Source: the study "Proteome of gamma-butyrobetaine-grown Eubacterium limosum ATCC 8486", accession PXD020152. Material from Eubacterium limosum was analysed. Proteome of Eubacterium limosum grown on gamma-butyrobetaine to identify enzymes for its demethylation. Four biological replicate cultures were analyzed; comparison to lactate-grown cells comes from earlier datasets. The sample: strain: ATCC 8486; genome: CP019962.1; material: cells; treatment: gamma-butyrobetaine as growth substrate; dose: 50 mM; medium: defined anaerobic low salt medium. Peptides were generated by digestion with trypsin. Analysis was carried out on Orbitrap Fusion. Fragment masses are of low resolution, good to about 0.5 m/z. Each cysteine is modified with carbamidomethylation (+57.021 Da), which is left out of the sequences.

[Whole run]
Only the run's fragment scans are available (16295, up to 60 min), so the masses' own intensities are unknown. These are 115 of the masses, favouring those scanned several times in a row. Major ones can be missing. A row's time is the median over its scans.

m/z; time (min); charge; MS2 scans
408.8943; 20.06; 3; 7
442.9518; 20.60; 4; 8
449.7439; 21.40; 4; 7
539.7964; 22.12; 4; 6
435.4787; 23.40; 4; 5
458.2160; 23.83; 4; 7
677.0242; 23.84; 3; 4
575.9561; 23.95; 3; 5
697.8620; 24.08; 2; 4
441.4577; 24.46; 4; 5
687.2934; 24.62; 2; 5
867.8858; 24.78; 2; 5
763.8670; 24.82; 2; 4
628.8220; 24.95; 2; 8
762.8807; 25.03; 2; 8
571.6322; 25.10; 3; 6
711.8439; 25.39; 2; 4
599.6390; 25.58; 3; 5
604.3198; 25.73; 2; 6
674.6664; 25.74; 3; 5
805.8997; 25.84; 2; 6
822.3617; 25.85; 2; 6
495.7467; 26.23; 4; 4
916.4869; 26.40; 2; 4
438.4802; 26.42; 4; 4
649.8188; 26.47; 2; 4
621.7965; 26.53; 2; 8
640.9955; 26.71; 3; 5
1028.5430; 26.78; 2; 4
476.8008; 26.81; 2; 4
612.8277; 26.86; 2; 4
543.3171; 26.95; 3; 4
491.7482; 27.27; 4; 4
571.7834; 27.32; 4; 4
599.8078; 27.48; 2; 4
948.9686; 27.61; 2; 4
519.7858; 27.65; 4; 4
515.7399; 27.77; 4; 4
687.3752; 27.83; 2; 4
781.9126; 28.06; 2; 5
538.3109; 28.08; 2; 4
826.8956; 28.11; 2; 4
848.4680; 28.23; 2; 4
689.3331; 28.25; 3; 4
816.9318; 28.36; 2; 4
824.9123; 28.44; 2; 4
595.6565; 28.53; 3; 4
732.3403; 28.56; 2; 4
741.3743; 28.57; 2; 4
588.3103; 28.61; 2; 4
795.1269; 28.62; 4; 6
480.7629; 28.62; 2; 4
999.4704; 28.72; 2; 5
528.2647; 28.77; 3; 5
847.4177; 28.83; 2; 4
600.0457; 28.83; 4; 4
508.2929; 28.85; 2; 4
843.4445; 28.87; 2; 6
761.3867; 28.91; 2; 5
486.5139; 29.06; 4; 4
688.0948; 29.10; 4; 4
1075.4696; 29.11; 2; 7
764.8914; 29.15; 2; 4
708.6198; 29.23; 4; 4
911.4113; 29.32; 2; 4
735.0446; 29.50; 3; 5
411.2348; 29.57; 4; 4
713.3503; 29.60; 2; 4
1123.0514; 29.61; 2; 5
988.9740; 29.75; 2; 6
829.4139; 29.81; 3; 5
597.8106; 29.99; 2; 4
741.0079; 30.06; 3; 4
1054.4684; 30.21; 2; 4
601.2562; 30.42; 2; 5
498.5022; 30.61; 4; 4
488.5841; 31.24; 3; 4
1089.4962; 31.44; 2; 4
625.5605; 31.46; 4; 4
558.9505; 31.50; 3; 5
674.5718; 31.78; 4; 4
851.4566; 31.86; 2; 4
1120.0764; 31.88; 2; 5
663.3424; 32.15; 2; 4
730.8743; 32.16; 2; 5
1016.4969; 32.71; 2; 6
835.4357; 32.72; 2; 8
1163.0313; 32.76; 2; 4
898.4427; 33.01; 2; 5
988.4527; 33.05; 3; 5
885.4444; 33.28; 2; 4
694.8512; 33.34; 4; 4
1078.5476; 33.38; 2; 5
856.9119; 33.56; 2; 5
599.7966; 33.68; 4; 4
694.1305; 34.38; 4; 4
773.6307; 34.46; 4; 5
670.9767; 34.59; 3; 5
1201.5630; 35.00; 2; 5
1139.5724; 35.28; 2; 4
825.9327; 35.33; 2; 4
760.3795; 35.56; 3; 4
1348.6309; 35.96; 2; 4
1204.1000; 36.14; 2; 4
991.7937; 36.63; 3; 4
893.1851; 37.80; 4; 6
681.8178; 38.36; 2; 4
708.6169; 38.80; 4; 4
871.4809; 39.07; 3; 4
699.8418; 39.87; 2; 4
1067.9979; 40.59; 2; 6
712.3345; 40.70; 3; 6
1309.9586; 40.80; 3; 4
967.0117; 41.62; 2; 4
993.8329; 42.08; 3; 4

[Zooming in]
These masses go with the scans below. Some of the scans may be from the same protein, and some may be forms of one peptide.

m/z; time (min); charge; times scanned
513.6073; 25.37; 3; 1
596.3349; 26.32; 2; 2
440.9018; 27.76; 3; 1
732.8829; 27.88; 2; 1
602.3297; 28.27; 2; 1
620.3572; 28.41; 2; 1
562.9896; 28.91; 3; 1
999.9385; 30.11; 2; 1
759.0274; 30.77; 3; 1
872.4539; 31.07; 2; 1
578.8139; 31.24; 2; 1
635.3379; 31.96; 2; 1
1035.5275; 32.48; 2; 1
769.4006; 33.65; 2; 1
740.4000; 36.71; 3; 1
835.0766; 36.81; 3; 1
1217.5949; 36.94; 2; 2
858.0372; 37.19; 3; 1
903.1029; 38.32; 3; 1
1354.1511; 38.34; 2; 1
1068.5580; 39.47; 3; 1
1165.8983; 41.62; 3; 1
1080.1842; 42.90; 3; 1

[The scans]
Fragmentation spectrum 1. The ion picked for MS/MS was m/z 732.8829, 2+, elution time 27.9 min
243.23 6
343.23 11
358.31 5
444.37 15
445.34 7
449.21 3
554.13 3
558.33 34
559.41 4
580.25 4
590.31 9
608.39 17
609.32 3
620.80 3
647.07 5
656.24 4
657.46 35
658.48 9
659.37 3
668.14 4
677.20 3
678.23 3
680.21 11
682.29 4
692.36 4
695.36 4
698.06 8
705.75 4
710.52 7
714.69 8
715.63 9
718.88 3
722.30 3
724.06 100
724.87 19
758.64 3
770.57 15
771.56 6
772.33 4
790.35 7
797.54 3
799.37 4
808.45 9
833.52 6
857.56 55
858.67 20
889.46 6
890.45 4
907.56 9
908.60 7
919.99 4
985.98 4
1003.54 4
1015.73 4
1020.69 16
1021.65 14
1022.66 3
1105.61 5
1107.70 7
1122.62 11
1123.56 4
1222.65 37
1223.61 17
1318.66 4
Candidates, best first:
- LEDSYSLVNTPVK: very strong, 99%
From: PRC-barrel domain-containing protein (B2M23_07715, A0AAC9QTM1)
Fragment annotation:
243.23,b2
343.23,y3
358.31,b3
444.37,y4
558.33,y5
559.41,y5 13C
580.25,a5
590.31,b5-H2O
608.39,b5
609.32,b5 13C
657.46,y6
658.48,y6 13C
695.36,b6
724.06,p-H2O^2
770.57,y7
771.56,y7 13C
790.35,b7-H2O
808.45,b7
857.56,y8
858.67,y8 13C
889.46,b8-H2O
890.45,b8-H2O 13C
907.56,b8
908.60,b8 13C
1020.69,y9
1105.61,b10-NH3
1107.70,y10
1122.62,b10
1123.56,b10 13C
1222.65,y11
1223.61,y11 13C
1318.66,b12

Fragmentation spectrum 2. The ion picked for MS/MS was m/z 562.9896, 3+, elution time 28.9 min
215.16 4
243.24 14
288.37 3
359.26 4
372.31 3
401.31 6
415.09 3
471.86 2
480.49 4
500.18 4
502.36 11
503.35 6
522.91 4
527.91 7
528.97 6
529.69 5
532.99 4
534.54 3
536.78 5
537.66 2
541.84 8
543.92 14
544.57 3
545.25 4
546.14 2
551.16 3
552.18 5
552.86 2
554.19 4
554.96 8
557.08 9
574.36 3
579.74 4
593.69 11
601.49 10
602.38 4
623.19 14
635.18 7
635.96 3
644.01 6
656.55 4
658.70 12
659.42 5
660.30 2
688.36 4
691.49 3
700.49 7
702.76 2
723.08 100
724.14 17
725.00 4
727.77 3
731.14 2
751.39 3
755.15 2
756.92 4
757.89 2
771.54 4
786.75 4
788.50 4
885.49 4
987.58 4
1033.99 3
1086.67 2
Candidates, best first:
- LEEAGRPYAVVTIIR: very strong, 99%
From: Xanthine dehydrogenase accessory factor (B2M23_20385, A0AAC9QXU9)
Fragment annotation:
215.16,a2
243.24,b2
288.37,y2
372.31,b3
401.31,y3
500.18,b5
502.36,y4
543.92,b10^2
557.08,p-H2O^3
593.69,b11^2
601.49,y5
602.38,y5 13C
623.19,y11^2
644.01,b12^2
658.70,y12^2
723.08,y13^2
756.92,b14^2
771.54,y7
987.58,b9
1086.67,b10

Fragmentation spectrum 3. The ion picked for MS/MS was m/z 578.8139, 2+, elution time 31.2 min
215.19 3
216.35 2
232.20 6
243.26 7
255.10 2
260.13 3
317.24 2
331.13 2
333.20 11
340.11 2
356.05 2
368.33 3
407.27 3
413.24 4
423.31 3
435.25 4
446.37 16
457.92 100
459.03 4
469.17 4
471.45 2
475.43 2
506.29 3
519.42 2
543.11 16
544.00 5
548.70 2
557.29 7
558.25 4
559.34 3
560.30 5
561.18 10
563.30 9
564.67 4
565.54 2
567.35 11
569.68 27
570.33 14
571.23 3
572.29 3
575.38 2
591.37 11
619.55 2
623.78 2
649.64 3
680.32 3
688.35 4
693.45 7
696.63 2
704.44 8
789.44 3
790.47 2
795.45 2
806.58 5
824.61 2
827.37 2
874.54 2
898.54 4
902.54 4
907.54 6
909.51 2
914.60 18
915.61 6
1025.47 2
Candidates, best first:
- ELPIEELTGR: very strong, 99%
From: Glutamate--tRNA ligase (gltX, A0AAC9QU11)
Fragment annotation:
232.20,y2
243.26,b2
333.20,y3
435.25,b4-H2O
446.37,y4
457.92,y8^2
557.29,y5-H2O
569.68,p-H2O^2
575.38,y5
693.45,b6-H2O
704.44,y6
806.58,b7-H2O
824.61,b7
907.54,b8-H2O
914.60,y8
915.61,y8 13C

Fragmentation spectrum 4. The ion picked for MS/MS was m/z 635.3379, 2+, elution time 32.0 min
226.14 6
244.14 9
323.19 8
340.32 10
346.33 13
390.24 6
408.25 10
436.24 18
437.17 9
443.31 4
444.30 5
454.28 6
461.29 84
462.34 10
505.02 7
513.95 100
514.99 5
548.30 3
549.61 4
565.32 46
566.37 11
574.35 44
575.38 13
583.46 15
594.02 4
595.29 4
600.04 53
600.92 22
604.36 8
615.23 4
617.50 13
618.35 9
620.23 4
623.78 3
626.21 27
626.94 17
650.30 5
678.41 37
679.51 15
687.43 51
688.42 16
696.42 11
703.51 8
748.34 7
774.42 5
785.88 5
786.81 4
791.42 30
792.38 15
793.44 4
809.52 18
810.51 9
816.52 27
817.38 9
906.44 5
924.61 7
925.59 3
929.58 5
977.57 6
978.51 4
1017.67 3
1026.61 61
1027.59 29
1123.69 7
Candidates, best first:
- ENPLELLDAQK: very strong, 99%
From: IMP dehydrogenase (PTZ04_15800, A0ABT5URZ0)
Fragment annotation:
226.14,b2-H2O
244.14,b2
323.19,b3-H2O
346.33,y3
436.24,b4-H2O
443.31,y4-H2O
444.30,y4-NH3
454.28,b4
461.29,y4
462.34,y4 13C
513.95,y9^2
565.32,b5-H2O
566.37,b5-H2O 13C
574.35,y5
575.38,y5 13C
583.46,b5
626.21,p-H2O^2
678.41,b6-H2O
679.51,b6-H2O 13C
687.43,y6
688.42,y6 13C
696.42,b6
791.42,b7-H2O
792.38,b7-H2O 13C
809.52,b7
810.51,b7 13C
816.52,y7
817.38,y7 13C
906.44,b8-H2O
924.61,b8
925.59,b8 13C
929.58,y8
977.57,b9-H2O
1026.61,y9
1027.59,y9 13C

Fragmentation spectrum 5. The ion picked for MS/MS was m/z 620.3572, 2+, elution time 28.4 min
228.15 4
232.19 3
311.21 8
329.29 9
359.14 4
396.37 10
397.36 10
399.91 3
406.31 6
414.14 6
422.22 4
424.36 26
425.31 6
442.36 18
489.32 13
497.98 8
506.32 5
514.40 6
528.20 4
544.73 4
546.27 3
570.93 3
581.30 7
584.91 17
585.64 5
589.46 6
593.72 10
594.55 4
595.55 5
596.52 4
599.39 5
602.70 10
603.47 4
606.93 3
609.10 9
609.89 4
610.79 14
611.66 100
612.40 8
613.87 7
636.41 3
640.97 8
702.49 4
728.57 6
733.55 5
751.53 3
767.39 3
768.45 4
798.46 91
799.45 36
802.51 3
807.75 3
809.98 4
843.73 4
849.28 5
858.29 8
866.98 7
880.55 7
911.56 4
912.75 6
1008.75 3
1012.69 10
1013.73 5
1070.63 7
Candidates, best first:
- LNTLPIVAADGR: strong, 90%
From: IMP dehydrogenase (PTZ04_15800, A0ABT5URZ0)
Fragment annotation:
228.15,b2
232.19,y2
311.21,b3-H2O
329.29,b3
424.36,b4-H2O
442.36,b4
489.32,y5
497.98,y10-H2O^2
611.66,p-H2O^2
733.55,b7-H2O
751.53,b7
798.46,y8
799.45,y8 13C
911.56,y9
1008.75,b10
1012.69,y10
1013.73,y10 13C

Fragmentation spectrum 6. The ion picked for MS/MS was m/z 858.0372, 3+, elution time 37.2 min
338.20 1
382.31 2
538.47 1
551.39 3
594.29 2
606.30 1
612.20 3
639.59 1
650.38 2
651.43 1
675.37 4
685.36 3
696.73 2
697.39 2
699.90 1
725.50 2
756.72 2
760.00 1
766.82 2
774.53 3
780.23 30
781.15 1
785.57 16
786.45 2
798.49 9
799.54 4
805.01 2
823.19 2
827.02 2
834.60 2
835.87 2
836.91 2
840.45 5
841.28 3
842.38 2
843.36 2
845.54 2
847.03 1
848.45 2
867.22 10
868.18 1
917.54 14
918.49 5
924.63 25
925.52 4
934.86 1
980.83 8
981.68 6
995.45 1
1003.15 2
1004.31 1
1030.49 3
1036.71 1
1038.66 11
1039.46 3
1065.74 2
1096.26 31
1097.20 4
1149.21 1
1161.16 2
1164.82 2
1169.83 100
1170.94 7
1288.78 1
Candidates, best first:
- SFFDDLDYGYSLVDAEHMEYR: very strong, 99%
From: PRC-barrel domain-containing protein (B2M23_07715, A0AAC9QTM1)
Fragment annotation:
382.31,b3
675.37,y11^2
756.72,y12^2
780.23,y19^3
785.57,y13^2
840.45,b7
841.28,b7 13C
867.22,y14^2
917.54,y7-H2O
918.49,y7-H2O 13C
924.63,y15^2
980.83,y16^2
1038.66,y17^2
1096.26,y18^2
1169.83,y19^2

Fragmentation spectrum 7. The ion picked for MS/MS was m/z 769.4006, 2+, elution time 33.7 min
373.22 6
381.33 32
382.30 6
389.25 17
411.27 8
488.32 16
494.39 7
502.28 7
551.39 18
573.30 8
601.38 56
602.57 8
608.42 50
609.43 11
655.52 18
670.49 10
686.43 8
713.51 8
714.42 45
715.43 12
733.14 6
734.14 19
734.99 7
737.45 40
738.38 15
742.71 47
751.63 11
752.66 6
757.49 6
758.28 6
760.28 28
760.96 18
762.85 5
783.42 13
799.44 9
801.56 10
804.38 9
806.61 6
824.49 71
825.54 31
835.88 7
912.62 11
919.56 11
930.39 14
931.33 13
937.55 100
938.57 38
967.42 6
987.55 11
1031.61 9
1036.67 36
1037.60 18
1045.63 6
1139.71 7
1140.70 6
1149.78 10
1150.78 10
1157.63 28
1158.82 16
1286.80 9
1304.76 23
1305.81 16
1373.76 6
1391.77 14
Candidates, best first:
- IDCLVLSEGGLFSK: very strong, 99%
From: PRC-barrel domain-containing protein (B2M23_07715, A0AAC9QTM1)
Fragment annotation:
381.33,y3
382.30,y3 13C
389.25,b3
494.39,y4
502.28,b4
551.39,y5
573.30,a5
601.38,b5
602.57,b5 13C
608.42,y6
609.43,y6 13C
655.52,y12^2
686.43,a6
714.42,b6
715.43,b6 13C
737.45,y7
738.38,y7 13C
760.28,p-H2O^2
783.42,b7-H2O
801.56,b7
806.61,y8-H2O
824.49,y8
825.54,y8 13C
912.62,b8-H2O
919.56,y9-H2O
930.39,b8
937.55,y9
938.57,y9 13C
987.55,b9
1036.67,y10
1037.60,y10 13C
1139.71,b11-H2O
1140.70,b11-H2O 13C
1149.78,y11
1157.63,b11
1158.82,b11 13C
1286.80,b12-H2O
1304.76,b12
1305.81,b12 13C
1373.76,b13-H2O
1391.77,b13

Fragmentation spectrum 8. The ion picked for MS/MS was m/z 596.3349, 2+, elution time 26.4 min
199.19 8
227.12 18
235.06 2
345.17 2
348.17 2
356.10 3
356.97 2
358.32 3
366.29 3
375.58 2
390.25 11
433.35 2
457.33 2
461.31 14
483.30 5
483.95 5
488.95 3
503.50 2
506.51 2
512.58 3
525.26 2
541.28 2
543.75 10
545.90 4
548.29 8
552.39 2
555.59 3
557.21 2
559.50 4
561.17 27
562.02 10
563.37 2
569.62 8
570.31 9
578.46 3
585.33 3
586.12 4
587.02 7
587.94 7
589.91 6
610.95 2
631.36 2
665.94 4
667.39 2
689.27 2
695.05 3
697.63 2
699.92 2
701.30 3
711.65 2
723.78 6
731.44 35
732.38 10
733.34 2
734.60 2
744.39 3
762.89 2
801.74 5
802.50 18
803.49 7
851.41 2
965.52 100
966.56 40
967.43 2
Candidates, best first:
- IIYAPEGTSLK: strong, 90%
From: IMP dehydrogenase (PTZ04_15800, A0ABT5URZ0)
Fragment annotation:
199.19,a2
227.12,b2
366.29,y7^2
390.25,b3
433.35,a4
461.31,b4
483.30,y9^2
731.44,y7
732.38,y7 13C
744.39,b7
802.50,y8
803.49,y8 13C
965.52,y9
966.56,y9 13C

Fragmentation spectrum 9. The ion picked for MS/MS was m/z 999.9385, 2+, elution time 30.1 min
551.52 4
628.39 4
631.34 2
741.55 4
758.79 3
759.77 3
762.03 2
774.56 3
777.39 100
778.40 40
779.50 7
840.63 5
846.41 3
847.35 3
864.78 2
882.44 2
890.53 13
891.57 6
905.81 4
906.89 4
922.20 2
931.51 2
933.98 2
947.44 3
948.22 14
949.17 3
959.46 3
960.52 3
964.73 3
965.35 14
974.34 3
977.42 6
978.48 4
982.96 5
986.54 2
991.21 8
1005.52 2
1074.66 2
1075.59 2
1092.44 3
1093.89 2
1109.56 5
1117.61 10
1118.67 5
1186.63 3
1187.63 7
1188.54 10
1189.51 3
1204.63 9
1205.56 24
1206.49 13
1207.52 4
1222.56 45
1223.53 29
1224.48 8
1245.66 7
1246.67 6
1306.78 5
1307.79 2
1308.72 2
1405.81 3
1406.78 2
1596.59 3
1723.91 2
Candidates, best first:
- STMCNCGALNIPEFQEK: very strong, 99%
From: IMP dehydrogenase (PTZ04_15800, A0ABT5URZ0)
Fragment annotation:
777.39,y6
778.40,y6 13C
882.44,b8
890.53,y7
891.57,y7 13C
977.42,b9-H2O
986.54,y8-H2O
1092.44,b10-NH3
1109.56,b10
1117.61,y9
1118.67,y9 13C
1188.54,y10
1189.51,y10 13C
1204.63,b11-H2O
1205.56,b11-NH3
1206.49,b11-NH3 13C
1222.56,b11
1223.53,b11 13C
1245.66,y11
1246.67,y11 13C
1405.81,y12
1406.78,y12 13C

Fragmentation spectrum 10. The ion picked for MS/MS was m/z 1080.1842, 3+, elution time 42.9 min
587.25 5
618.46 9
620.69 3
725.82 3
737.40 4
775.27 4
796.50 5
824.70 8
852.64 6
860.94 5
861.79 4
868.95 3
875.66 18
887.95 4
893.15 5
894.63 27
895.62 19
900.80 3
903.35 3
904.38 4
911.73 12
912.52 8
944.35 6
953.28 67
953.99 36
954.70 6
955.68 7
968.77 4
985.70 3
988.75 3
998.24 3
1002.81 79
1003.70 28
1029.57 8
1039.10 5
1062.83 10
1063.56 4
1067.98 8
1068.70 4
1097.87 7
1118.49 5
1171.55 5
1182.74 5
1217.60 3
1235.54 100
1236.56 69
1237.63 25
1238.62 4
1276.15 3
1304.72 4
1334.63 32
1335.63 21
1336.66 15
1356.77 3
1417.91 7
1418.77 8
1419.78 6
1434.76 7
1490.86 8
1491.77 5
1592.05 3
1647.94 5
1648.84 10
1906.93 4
Candidates, best first:
- YEEGAVENLLDALMVTGVVPDEGLFEEDGK: strong, 90%
From: Glutamate--tRNA ligase (gltX, A0AAC9QU11)
Fragment annotation:
618.46,y11^2
796.50,y15^2
824.70,b15^2
894.63,y8
895.62,y8 13C
911.73,y17^2
953.28,b18^2
1002.81,b19^2
1118.49,b10
1217.60,y11-H2O
1235.54,y11
1236.56,y11 13C
1304.72,b12
1334.63,y12
1335.63,y12 13C
1417.91,b13
1490.86,y14
1491.77,y14 13C
1592.05,y15
1647.94,b15

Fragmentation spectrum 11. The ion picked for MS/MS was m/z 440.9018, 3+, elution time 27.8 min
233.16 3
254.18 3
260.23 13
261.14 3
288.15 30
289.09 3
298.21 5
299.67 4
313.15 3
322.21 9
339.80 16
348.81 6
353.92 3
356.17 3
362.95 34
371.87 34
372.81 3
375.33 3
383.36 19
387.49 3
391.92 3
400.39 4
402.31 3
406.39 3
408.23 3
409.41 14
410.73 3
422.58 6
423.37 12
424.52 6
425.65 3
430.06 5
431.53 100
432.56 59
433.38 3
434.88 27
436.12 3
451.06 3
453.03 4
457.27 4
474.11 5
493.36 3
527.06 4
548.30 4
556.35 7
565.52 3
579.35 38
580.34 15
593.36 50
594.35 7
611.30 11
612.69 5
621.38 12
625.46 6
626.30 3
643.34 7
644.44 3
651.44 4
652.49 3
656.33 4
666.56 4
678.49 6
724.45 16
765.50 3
Candidates, best first:
- RQGDVSVGDFLK: very strong, 99%
From: Glutamate--tRNA ligase (gltX, A0AAC9QU11)
Fragment annotation:
260.23,y2
322.21,b6^2
339.80,y6^2
362.95,b7-H2O^2
371.87,b7^2
383.36,y7^2
434.88,p-H2O^3
457.27,b4
556.35,b5
579.35,y5
580.34,y5 13C
643.34,b6
644.44,b6 13C
678.49,y6
724.45,b7-H2O
765.50,y7

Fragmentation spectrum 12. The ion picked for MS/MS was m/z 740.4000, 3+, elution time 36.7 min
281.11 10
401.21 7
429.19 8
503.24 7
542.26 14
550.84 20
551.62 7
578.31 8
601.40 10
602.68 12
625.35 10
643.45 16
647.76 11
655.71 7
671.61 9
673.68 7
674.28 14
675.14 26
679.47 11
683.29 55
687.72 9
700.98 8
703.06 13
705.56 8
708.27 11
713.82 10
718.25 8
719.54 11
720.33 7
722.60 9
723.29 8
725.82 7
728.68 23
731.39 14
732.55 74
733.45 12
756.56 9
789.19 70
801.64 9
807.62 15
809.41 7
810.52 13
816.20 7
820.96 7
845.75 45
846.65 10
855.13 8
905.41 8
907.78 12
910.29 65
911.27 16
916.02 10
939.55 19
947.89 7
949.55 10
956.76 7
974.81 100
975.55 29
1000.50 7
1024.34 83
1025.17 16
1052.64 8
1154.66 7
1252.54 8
Candidates, best first:
- TAVEELLDFTEQLKPSATVK: very strong, 99%
From: Phosphate-binding protein (PTZ04_12345, A0ABT5UQ33)
Fragment annotation:
550.84,y10^2
601.40,y11^2
643.45,b6
675.14,y12^2
683.29,y18^3
723.29,y13-H2O^2
732.55,y13^2
756.56,b7
789.19,y14^2
809.41,b14^2
845.75,y15^2
910.29,y16^2
974.81,y17^2
1000.50,b9-H2O
1024.34,y18^2

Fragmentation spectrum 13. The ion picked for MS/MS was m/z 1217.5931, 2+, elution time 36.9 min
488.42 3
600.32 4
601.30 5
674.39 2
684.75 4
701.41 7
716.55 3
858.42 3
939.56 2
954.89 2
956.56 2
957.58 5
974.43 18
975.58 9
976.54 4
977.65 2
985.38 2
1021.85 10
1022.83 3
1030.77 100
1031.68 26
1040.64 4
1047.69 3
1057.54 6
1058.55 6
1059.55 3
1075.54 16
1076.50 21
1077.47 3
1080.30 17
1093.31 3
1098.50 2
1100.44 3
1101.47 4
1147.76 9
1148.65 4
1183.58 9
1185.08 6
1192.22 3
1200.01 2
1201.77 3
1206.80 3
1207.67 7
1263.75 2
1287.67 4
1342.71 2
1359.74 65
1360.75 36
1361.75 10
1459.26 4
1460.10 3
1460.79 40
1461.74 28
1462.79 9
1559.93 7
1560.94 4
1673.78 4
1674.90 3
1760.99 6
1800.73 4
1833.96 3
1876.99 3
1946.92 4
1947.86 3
Candidates, best first:
- AGFVPSDSNVTPDATMQDILDLK: very strong, 99%
From: IMP dehydrogenase (PTZ04_15800, A0ABT5URZ0)
Fragment annotation:
488.42,y4
601.30,y5
674.39,b7
716.55,y6
858.42,b9-NH3
956.56,b10-H2O
974.43,b10
1021.85,y19-H2O^2
1030.77,y19^2
1057.54,b11-H2O
1075.54,b11
1076.50,y9
1077.47,y9 13C
1080.30,y20^2
1147.76,y10
1148.65,y10 13C
1287.67,b13
1342.71,y12-NH3
1359.74,y12
1360.75,y12 13C
1460.79,y13
1461.74,y13 13C
1559.93,y14
1560.94,y14 13C
1673.78,y15
1674.90,y15 13C
1760.99,y16
1833.96,b18
1946.92,b19
1947.86,b19 13C

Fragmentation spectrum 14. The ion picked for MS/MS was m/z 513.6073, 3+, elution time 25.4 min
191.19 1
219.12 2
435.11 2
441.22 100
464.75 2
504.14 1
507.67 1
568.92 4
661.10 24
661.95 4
Candidates, best first:
- FAPSPTGNVHVGSLR: weak, 60%
From: Glutamate--tRNA ligase (gltX, A0AAC9QU11), if the peptide is right
Fragment annotation:
219.12,b2
435.11,y13-H2O^3
441.22,y8^2 or y13^3
568.92,y11^2
661.10,y13^2

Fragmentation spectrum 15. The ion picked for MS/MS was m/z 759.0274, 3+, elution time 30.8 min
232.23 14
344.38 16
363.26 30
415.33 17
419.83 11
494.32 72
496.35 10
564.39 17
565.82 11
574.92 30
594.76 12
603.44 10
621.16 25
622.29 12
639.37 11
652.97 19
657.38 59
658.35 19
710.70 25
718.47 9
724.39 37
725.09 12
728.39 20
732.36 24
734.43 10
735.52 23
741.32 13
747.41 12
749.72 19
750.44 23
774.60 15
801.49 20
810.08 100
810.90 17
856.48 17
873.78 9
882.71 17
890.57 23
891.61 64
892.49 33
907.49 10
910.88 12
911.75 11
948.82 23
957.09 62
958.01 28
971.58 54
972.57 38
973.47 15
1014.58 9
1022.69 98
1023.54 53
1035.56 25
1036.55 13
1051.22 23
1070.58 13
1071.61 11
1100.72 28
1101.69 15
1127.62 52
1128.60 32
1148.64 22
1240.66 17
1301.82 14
Candidates, best first:
- ATNKPYCSIIGVDQAYMMGR: very strong, 99%
From: Uncharacterized protein (B2M23_09755, A0AAC9W392)
Fragment annotation:
232.23,y2
363.26,y3
415.33,b4
494.32,y4
564.39,y10^2
565.82,b10-H2O^2
574.92,b10^2
603.44,b11^2
621.16,y11^2
639.37,y5-H2O
652.97,b12^2
657.38,y5
658.35,y5 13C
710.70,b13^2
728.39,y6
774.60,b14^2
810.08,b15^2
856.48,y7
882.71,y15^2 or b16-H2O^2
891.61,b16^2
957.09,b17^2
971.58,y8
972.57,y8 13C
1022.69,b18^2
1035.56,b9
1036.55,b9 13C
1051.22,b19^2
1070.58,y9
1071.61,y9 13C
1127.62,y10
1128.60,y10 13C
1148.64,b10
1240.66,y11

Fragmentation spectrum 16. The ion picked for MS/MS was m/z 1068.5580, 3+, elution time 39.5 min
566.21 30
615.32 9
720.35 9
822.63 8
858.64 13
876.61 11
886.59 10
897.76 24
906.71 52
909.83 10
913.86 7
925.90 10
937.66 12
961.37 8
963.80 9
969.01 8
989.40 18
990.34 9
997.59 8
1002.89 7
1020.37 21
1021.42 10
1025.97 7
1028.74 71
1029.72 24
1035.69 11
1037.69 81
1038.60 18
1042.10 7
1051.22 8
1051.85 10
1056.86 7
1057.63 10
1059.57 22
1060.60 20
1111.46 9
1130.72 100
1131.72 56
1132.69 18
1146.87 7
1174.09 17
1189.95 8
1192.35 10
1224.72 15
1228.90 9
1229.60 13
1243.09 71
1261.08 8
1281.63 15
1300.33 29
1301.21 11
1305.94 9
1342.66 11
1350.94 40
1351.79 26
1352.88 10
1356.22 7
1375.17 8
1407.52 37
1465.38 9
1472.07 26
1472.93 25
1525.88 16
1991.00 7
Candidates, best first:
- NFEITDPESLDILKEETVPVLFN[Deamidated]ALVEK: moderate, 80%
From: Glutamate--tRNA ligase (gltX, A0AAC9QU11), if the peptide is right
Fragment annotation:
615.32,y11^2
720.35,b6
906.71,y16-H2O^2
937.66,b16^2
1028.74,b18-H2O^2
1037.69,b18^2
1130.72,y10
1131.72,y10 13C
1192.35,b21^2
1229.60,y11
1243.09,y22^2
1300.33,y23^2
1350.94,y24^2
1407.52,y25^2
1472.07,y26^2

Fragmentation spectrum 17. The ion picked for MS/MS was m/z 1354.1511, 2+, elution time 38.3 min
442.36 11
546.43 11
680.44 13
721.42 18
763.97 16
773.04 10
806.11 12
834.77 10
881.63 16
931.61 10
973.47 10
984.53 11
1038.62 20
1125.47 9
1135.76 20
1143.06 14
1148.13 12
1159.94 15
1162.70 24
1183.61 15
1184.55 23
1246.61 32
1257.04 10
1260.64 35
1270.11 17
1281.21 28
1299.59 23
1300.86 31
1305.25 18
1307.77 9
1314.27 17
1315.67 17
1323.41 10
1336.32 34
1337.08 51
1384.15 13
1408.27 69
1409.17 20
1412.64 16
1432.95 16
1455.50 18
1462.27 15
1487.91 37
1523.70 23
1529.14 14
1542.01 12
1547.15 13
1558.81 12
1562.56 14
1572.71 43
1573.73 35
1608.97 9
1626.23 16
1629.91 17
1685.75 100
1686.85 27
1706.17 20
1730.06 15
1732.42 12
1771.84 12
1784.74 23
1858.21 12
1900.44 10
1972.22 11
Candidates, best first:
- VPALVEAGADVLCIDSSEGFSEWQK: strong, 90%
From: IMP dehydrogenase (PTZ04_15800, A0ABT5URZ0)
Fragment annotation:
680.44,b7
881.63,y7
1135.76,b12
1184.55,y10
1299.59,y11
1412.64,y12
1523.70,b15
1572.71,y13
1573.73,y13 13C
1685.75,y14
1686.85,y14 13C
1784.74,y15

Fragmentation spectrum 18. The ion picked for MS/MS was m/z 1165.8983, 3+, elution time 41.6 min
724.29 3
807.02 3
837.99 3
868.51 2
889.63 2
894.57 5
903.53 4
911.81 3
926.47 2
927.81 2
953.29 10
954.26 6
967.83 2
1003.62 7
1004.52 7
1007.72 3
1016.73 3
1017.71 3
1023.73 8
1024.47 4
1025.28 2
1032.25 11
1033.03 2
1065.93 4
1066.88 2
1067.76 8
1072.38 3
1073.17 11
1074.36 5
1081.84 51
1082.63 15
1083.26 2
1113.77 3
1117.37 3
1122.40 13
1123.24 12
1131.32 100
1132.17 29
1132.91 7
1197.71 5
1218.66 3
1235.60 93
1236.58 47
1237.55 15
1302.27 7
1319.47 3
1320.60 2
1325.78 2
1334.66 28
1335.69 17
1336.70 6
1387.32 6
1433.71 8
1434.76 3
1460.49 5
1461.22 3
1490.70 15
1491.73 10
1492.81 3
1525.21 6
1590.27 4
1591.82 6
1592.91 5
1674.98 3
Against scan 10, this peptide measures about 257.14 Da heavier. Shared peaks include that scan's y11, y12, y14 and y15. Moved by the same mass, divided by the ion's charge: that scan's b13 to 1674.98 (b15 here), b15^2 to 953.29 (b17^2 here), b18^2 to 1081.84 (b20^2 here), b19^2 to 1131.32 (b21^2 here).
Candidates, best first:
- TRYEEGAVENLLDALMVTGVVPDEGLFEEDGK: very strong, 99%
From: Glutamate--tRNA ligase (gltX, A0AAC9QU11)
Fragment annotation:
724.29,y6
903.53,b16^2
953.29,b17^2
1032.25,b19^2
1081.84,b20^2
1122.40,b21-H2O^2
1131.32,b21^2
1235.60,y11
1236.58,y11 13C
1334.66,y12
1335.69,y12 13C
1433.71,y13
1434.76,y13 13C
1490.70,y14
1491.73,y14 13C
1591.82,y15
1592.91,y15 13C
1674.98,b15

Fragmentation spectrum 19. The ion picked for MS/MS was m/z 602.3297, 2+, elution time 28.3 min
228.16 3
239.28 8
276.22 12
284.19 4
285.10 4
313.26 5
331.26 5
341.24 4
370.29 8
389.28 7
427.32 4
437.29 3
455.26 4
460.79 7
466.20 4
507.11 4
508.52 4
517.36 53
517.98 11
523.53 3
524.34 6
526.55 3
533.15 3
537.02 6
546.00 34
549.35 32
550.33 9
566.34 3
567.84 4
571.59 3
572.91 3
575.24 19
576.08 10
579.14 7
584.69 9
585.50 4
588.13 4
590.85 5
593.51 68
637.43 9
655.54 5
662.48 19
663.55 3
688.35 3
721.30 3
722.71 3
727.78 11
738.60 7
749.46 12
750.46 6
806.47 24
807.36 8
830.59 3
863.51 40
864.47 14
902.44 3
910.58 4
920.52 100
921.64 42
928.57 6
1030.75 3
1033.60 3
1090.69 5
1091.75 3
Candidates, best first:
- IGIGGGSICITR: very strong, 99%
From: IMP dehydrogenase (PTZ04_15800, A0ABT5URZ0)
Fragment annotation:
276.22,y2
284.19,b3
313.26,a4
341.24,b4
370.29,a5
389.28,y3
427.32,a6
437.29,b6-H2O
455.26,b6
460.79,y9^2
517.36,y10^2
524.34,b7-H2O
546.00,y11^2
549.35,y4
550.33,y4 13C
593.51,p-H2O^2
637.43,b8-H2O
655.54,b8
662.48,y5
663.55,y5 13C
749.46,y6
750.46,y6 13C
806.47,y7
807.36,y7 13C
863.51,y8
864.47,y8 13C
902.44,y9-H2O
910.58,b10-H2O
920.52,y9
921.64,y9 13C
928.57,b10
1033.60,y10
1090.69,y11
1091.75,y11 13C

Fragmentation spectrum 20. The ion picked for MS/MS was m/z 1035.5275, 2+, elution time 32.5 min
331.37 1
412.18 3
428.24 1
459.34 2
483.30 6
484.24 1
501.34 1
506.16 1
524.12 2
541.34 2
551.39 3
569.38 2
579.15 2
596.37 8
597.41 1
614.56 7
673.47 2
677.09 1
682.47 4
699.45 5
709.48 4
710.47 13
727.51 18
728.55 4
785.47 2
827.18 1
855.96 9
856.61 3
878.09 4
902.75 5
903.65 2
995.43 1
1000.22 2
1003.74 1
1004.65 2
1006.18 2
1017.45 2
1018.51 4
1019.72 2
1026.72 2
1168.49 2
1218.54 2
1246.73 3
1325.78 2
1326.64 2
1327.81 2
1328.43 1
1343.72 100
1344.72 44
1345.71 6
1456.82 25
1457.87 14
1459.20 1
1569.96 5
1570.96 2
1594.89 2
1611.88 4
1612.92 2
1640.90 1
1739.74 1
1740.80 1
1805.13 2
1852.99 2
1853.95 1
Candidates, best first:
- EWNALLPNENSETIQIAK: very strong, 99%
From: Uncharacterized protein (B2M23_09755, A0AAC9W392)
Fragment annotation:
331.37,y3
412.18,b3-H2O
483.30,b4-H2O
501.34,b4
596.37,b5-H2O
614.56,b5
699.45,a6
709.48,b6-H2O
710.47,b6-NH3
727.51,b6
728.55,b6 13C
878.09,y16^2
1246.73,y11
1325.78,y12-H2O
1326.64,y12-H2O 13C
1343.72,y12
1344.72,y12 13C
1456.82,y13
1457.87,y13 13C
1569.96,y14
1570.96,y14 13C
1611.88,b14
1612.92,b14 13C
1852.99,b16
1853.95,b16 13C

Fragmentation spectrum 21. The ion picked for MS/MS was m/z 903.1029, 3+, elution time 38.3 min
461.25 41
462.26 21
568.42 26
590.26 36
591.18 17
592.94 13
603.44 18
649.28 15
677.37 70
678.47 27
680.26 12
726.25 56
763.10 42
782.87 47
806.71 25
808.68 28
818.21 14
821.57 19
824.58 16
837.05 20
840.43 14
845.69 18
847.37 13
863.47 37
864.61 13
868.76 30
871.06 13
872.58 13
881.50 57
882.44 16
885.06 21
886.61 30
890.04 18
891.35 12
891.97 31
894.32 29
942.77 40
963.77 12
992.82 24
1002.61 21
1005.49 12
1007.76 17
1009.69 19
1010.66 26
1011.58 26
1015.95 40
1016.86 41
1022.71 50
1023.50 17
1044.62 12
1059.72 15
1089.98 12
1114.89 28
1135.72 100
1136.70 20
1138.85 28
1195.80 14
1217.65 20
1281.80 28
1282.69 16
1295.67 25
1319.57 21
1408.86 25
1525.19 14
Candidates, best first:
- VPALVEAGADVLCIDSSEGFSEWQK: very strong, 99%
From: IMP dehydrogenase (PTZ04_15800, A0ABT5URZ0)
Fragment annotation:
461.25,y3
568.42,b12^2
590.26,y4
591.18,y4 13C
592.94,y10^2
677.37,y5
678.47,y5 13C
808.68,b9
824.58,y6
881.50,y7
882.44,y7 13C
942.77,b19^2
1010.66,y8
1015.95,b20^2
1022.71,b11
1059.72,b21^2
1114.89,y20^2
1135.72,b12
1136.70,b12 13C
1295.67,b13
1408.86,b14

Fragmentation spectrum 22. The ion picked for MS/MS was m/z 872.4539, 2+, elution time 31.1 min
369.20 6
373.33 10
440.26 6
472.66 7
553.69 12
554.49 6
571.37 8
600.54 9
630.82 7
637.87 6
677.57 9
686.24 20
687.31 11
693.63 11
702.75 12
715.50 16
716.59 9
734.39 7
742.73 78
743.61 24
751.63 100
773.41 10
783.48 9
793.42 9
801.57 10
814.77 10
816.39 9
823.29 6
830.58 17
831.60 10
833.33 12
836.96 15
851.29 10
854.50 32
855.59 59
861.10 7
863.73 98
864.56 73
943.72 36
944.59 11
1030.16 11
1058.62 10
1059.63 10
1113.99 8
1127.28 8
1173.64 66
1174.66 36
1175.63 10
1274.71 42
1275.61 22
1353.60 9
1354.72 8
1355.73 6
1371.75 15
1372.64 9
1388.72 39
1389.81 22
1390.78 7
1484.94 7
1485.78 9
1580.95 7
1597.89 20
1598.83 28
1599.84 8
Candidates, best first:
- IEINTN[Deamidated]DLDDQVLIK: very strong, 98%
From: Glutamate--tRNA ligase (gltX, A0AAC9QU11)
Fragment annotation:
373.33,y3
472.66,y8^2
571.37,b5
600.54,y5
637.87,y11^2
715.50,y6
716.59,y6 13C
751.63,y13^2
773.41,a7
783.48,b7-H2O
801.57,b7
830.58,y7
831.60,y7 13C
863.73,p-H2O^2
943.72,y8
944.59,y8 13C
1058.62,y9
1173.64,y10
1174.66,y10 13C
1274.71,y11
1275.61,y11 13C
1353.60,b12-H2O
1354.72,b12-H2O 13C
1371.75,b12 or y12-NH3
1388.72,y12
1389.81,y12 13C
1580.95,b14-NH3
1597.89,b14

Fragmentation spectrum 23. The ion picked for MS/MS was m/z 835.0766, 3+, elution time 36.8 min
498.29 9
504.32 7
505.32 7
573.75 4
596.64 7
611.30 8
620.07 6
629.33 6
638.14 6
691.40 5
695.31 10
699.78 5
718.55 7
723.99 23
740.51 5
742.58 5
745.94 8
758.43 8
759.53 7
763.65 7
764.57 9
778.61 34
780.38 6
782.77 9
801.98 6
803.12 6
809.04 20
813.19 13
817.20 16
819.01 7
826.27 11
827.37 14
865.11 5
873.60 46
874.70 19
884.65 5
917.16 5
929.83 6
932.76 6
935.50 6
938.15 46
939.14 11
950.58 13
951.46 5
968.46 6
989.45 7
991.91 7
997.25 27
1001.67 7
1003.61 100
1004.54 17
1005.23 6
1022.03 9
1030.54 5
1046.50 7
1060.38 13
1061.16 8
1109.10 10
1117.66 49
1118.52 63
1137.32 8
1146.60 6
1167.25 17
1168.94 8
Candidates, best first:
- GLVDLMEGEITAESQEHAGTIFR: strong, 90%
From: Stage 0 sporulation protein A homolog (PTZ04_00760, A0ABT5UJ64)
Fragment annotation:
498.29,b5
611.30,b6-H2O
629.33,b6
723.99,y13^2
758.43,b7
778.61,y21^3 or b15-H2O^2
780.38,y14^2
873.60,y16^2
938.15,y17^2
1003.61,y18^2
1060.38,y19^2
1117.66,y20^2
1167.25,y21^2

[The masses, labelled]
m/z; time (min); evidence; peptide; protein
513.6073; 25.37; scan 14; FAPSPTGNVHVGSLR (uncertain); gltX, if the peptide is right
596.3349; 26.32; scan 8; IIYAPEGTSLK; IMP dehydrogenase (A0ABT5URZ0)
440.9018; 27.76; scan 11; RQGDVSVGDFLK; gltX
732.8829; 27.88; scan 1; LEDSYSLVNTPVK; PRC-barrel domain-containing protein (A0AAC9QTM1)
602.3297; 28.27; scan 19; IGIGGGSICITR; IMP dehydrogenase (A0ABT5URZ0)
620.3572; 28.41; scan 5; LNTLPIVAADGR; IMP dehydrogenase (A0ABT5URZ0)
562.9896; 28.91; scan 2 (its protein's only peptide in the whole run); LEEAGRPYAVVTIIR; Xanthine dehydrogenase accessory factor (A0AAC9QXU9) (rests on one peptide)
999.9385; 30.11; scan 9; STMCNCGALNIPEFQEK; IMP dehydrogenase (A0ABT5URZ0)
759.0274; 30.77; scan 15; ATNKPYCSIIGVDQAYMMGR; Uncharacterized protein (A0AAC9W392)
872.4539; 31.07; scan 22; IEINTN[Deamidated]DLDDQVLIK; gltX
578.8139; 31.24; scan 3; ELPIEELTGR; gltX
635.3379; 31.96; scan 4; ENPLELLDAQK; IMP dehydrogenase (A0ABT5URZ0)
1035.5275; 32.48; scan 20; EWNALLPNENSETIQIAK; Uncharacterized protein (A0AAC9W392)
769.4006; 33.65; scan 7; IDCLVLSEGGLFSK; PRC-barrel domain-containing protein (A0AAC9QTM1)
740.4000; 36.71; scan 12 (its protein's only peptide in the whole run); TAVEELLDFTEQLKPSATVK; Phosphate-binding protein (A0ABT5UQ33) (rests on one peptide)
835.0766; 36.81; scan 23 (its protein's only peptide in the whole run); GLVDLMEGEITAESQEHAGTIFR; Stage 0 sporulation protein A homolog (A0ABT5UJ64) (rests on one peptide)
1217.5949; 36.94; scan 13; AGFVPSDSNVTPDATMQDILDLK; IMP dehydrogenase (A0ABT5URZ0)
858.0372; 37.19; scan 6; SFFDDLDYGYSLVDAEHMEYR; PRC-barrel domain-containing protein (A0AAC9QTM1)
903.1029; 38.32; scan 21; VPALVEAGADVLCIDSSEGFSEWQK; IMP dehydrogenase (A0ABT5URZ0)
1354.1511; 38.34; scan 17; VPALVEAGADVLCIDSSEGFSEWQK; IMP dehydrogenase (A0ABT5URZ0)
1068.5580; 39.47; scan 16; NFEITDPESLDILKEETVPVLFN[Deamidated]ALVEK (uncertain); gltX, if the peptide is right
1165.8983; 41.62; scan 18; TRYEEGAVENLLDALMVTGVVPDEGLFEEDGK; gltX
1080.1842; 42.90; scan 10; YEEGAVENLLDALMVTGVVPDEGLFEEDGK; gltX

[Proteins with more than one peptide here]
- Scans 1, 6 and 7: 3 peptides of PRC-barrel domain-containing protein (B2M23_07715, A0AAC9QTM1). These scans cover residues 33-46, 83-95 and 124-144 of its 181 residues.
- Scans 3, 10, 11, 18 and 22: 5 peptides of Glutamate--tRNA ligase (gltX, A0AAC9QU11). These scans cover residues 46-77, 179-193, 260-271 and 333-342 of its 494 residues. Scans 14 and 16 may belong here too.
- Scans 4, 5, 8, 9, 13, 17, 19 and 21: 7 peptides of IMP dehydrogenase (PTZ04_15800, A0ABT5URZ0). These scans cover residues 101-123, 173-183, 194-205, 220-230, 247-271, 311-322 and 456-472 of its 502 residues.
- Scans 15 and 20: 2 peptides of Uncharacterized protein (B2M23_09755, A0AAC9W392). These scans cover residues 158-177 and 217-234 of its 282 residues.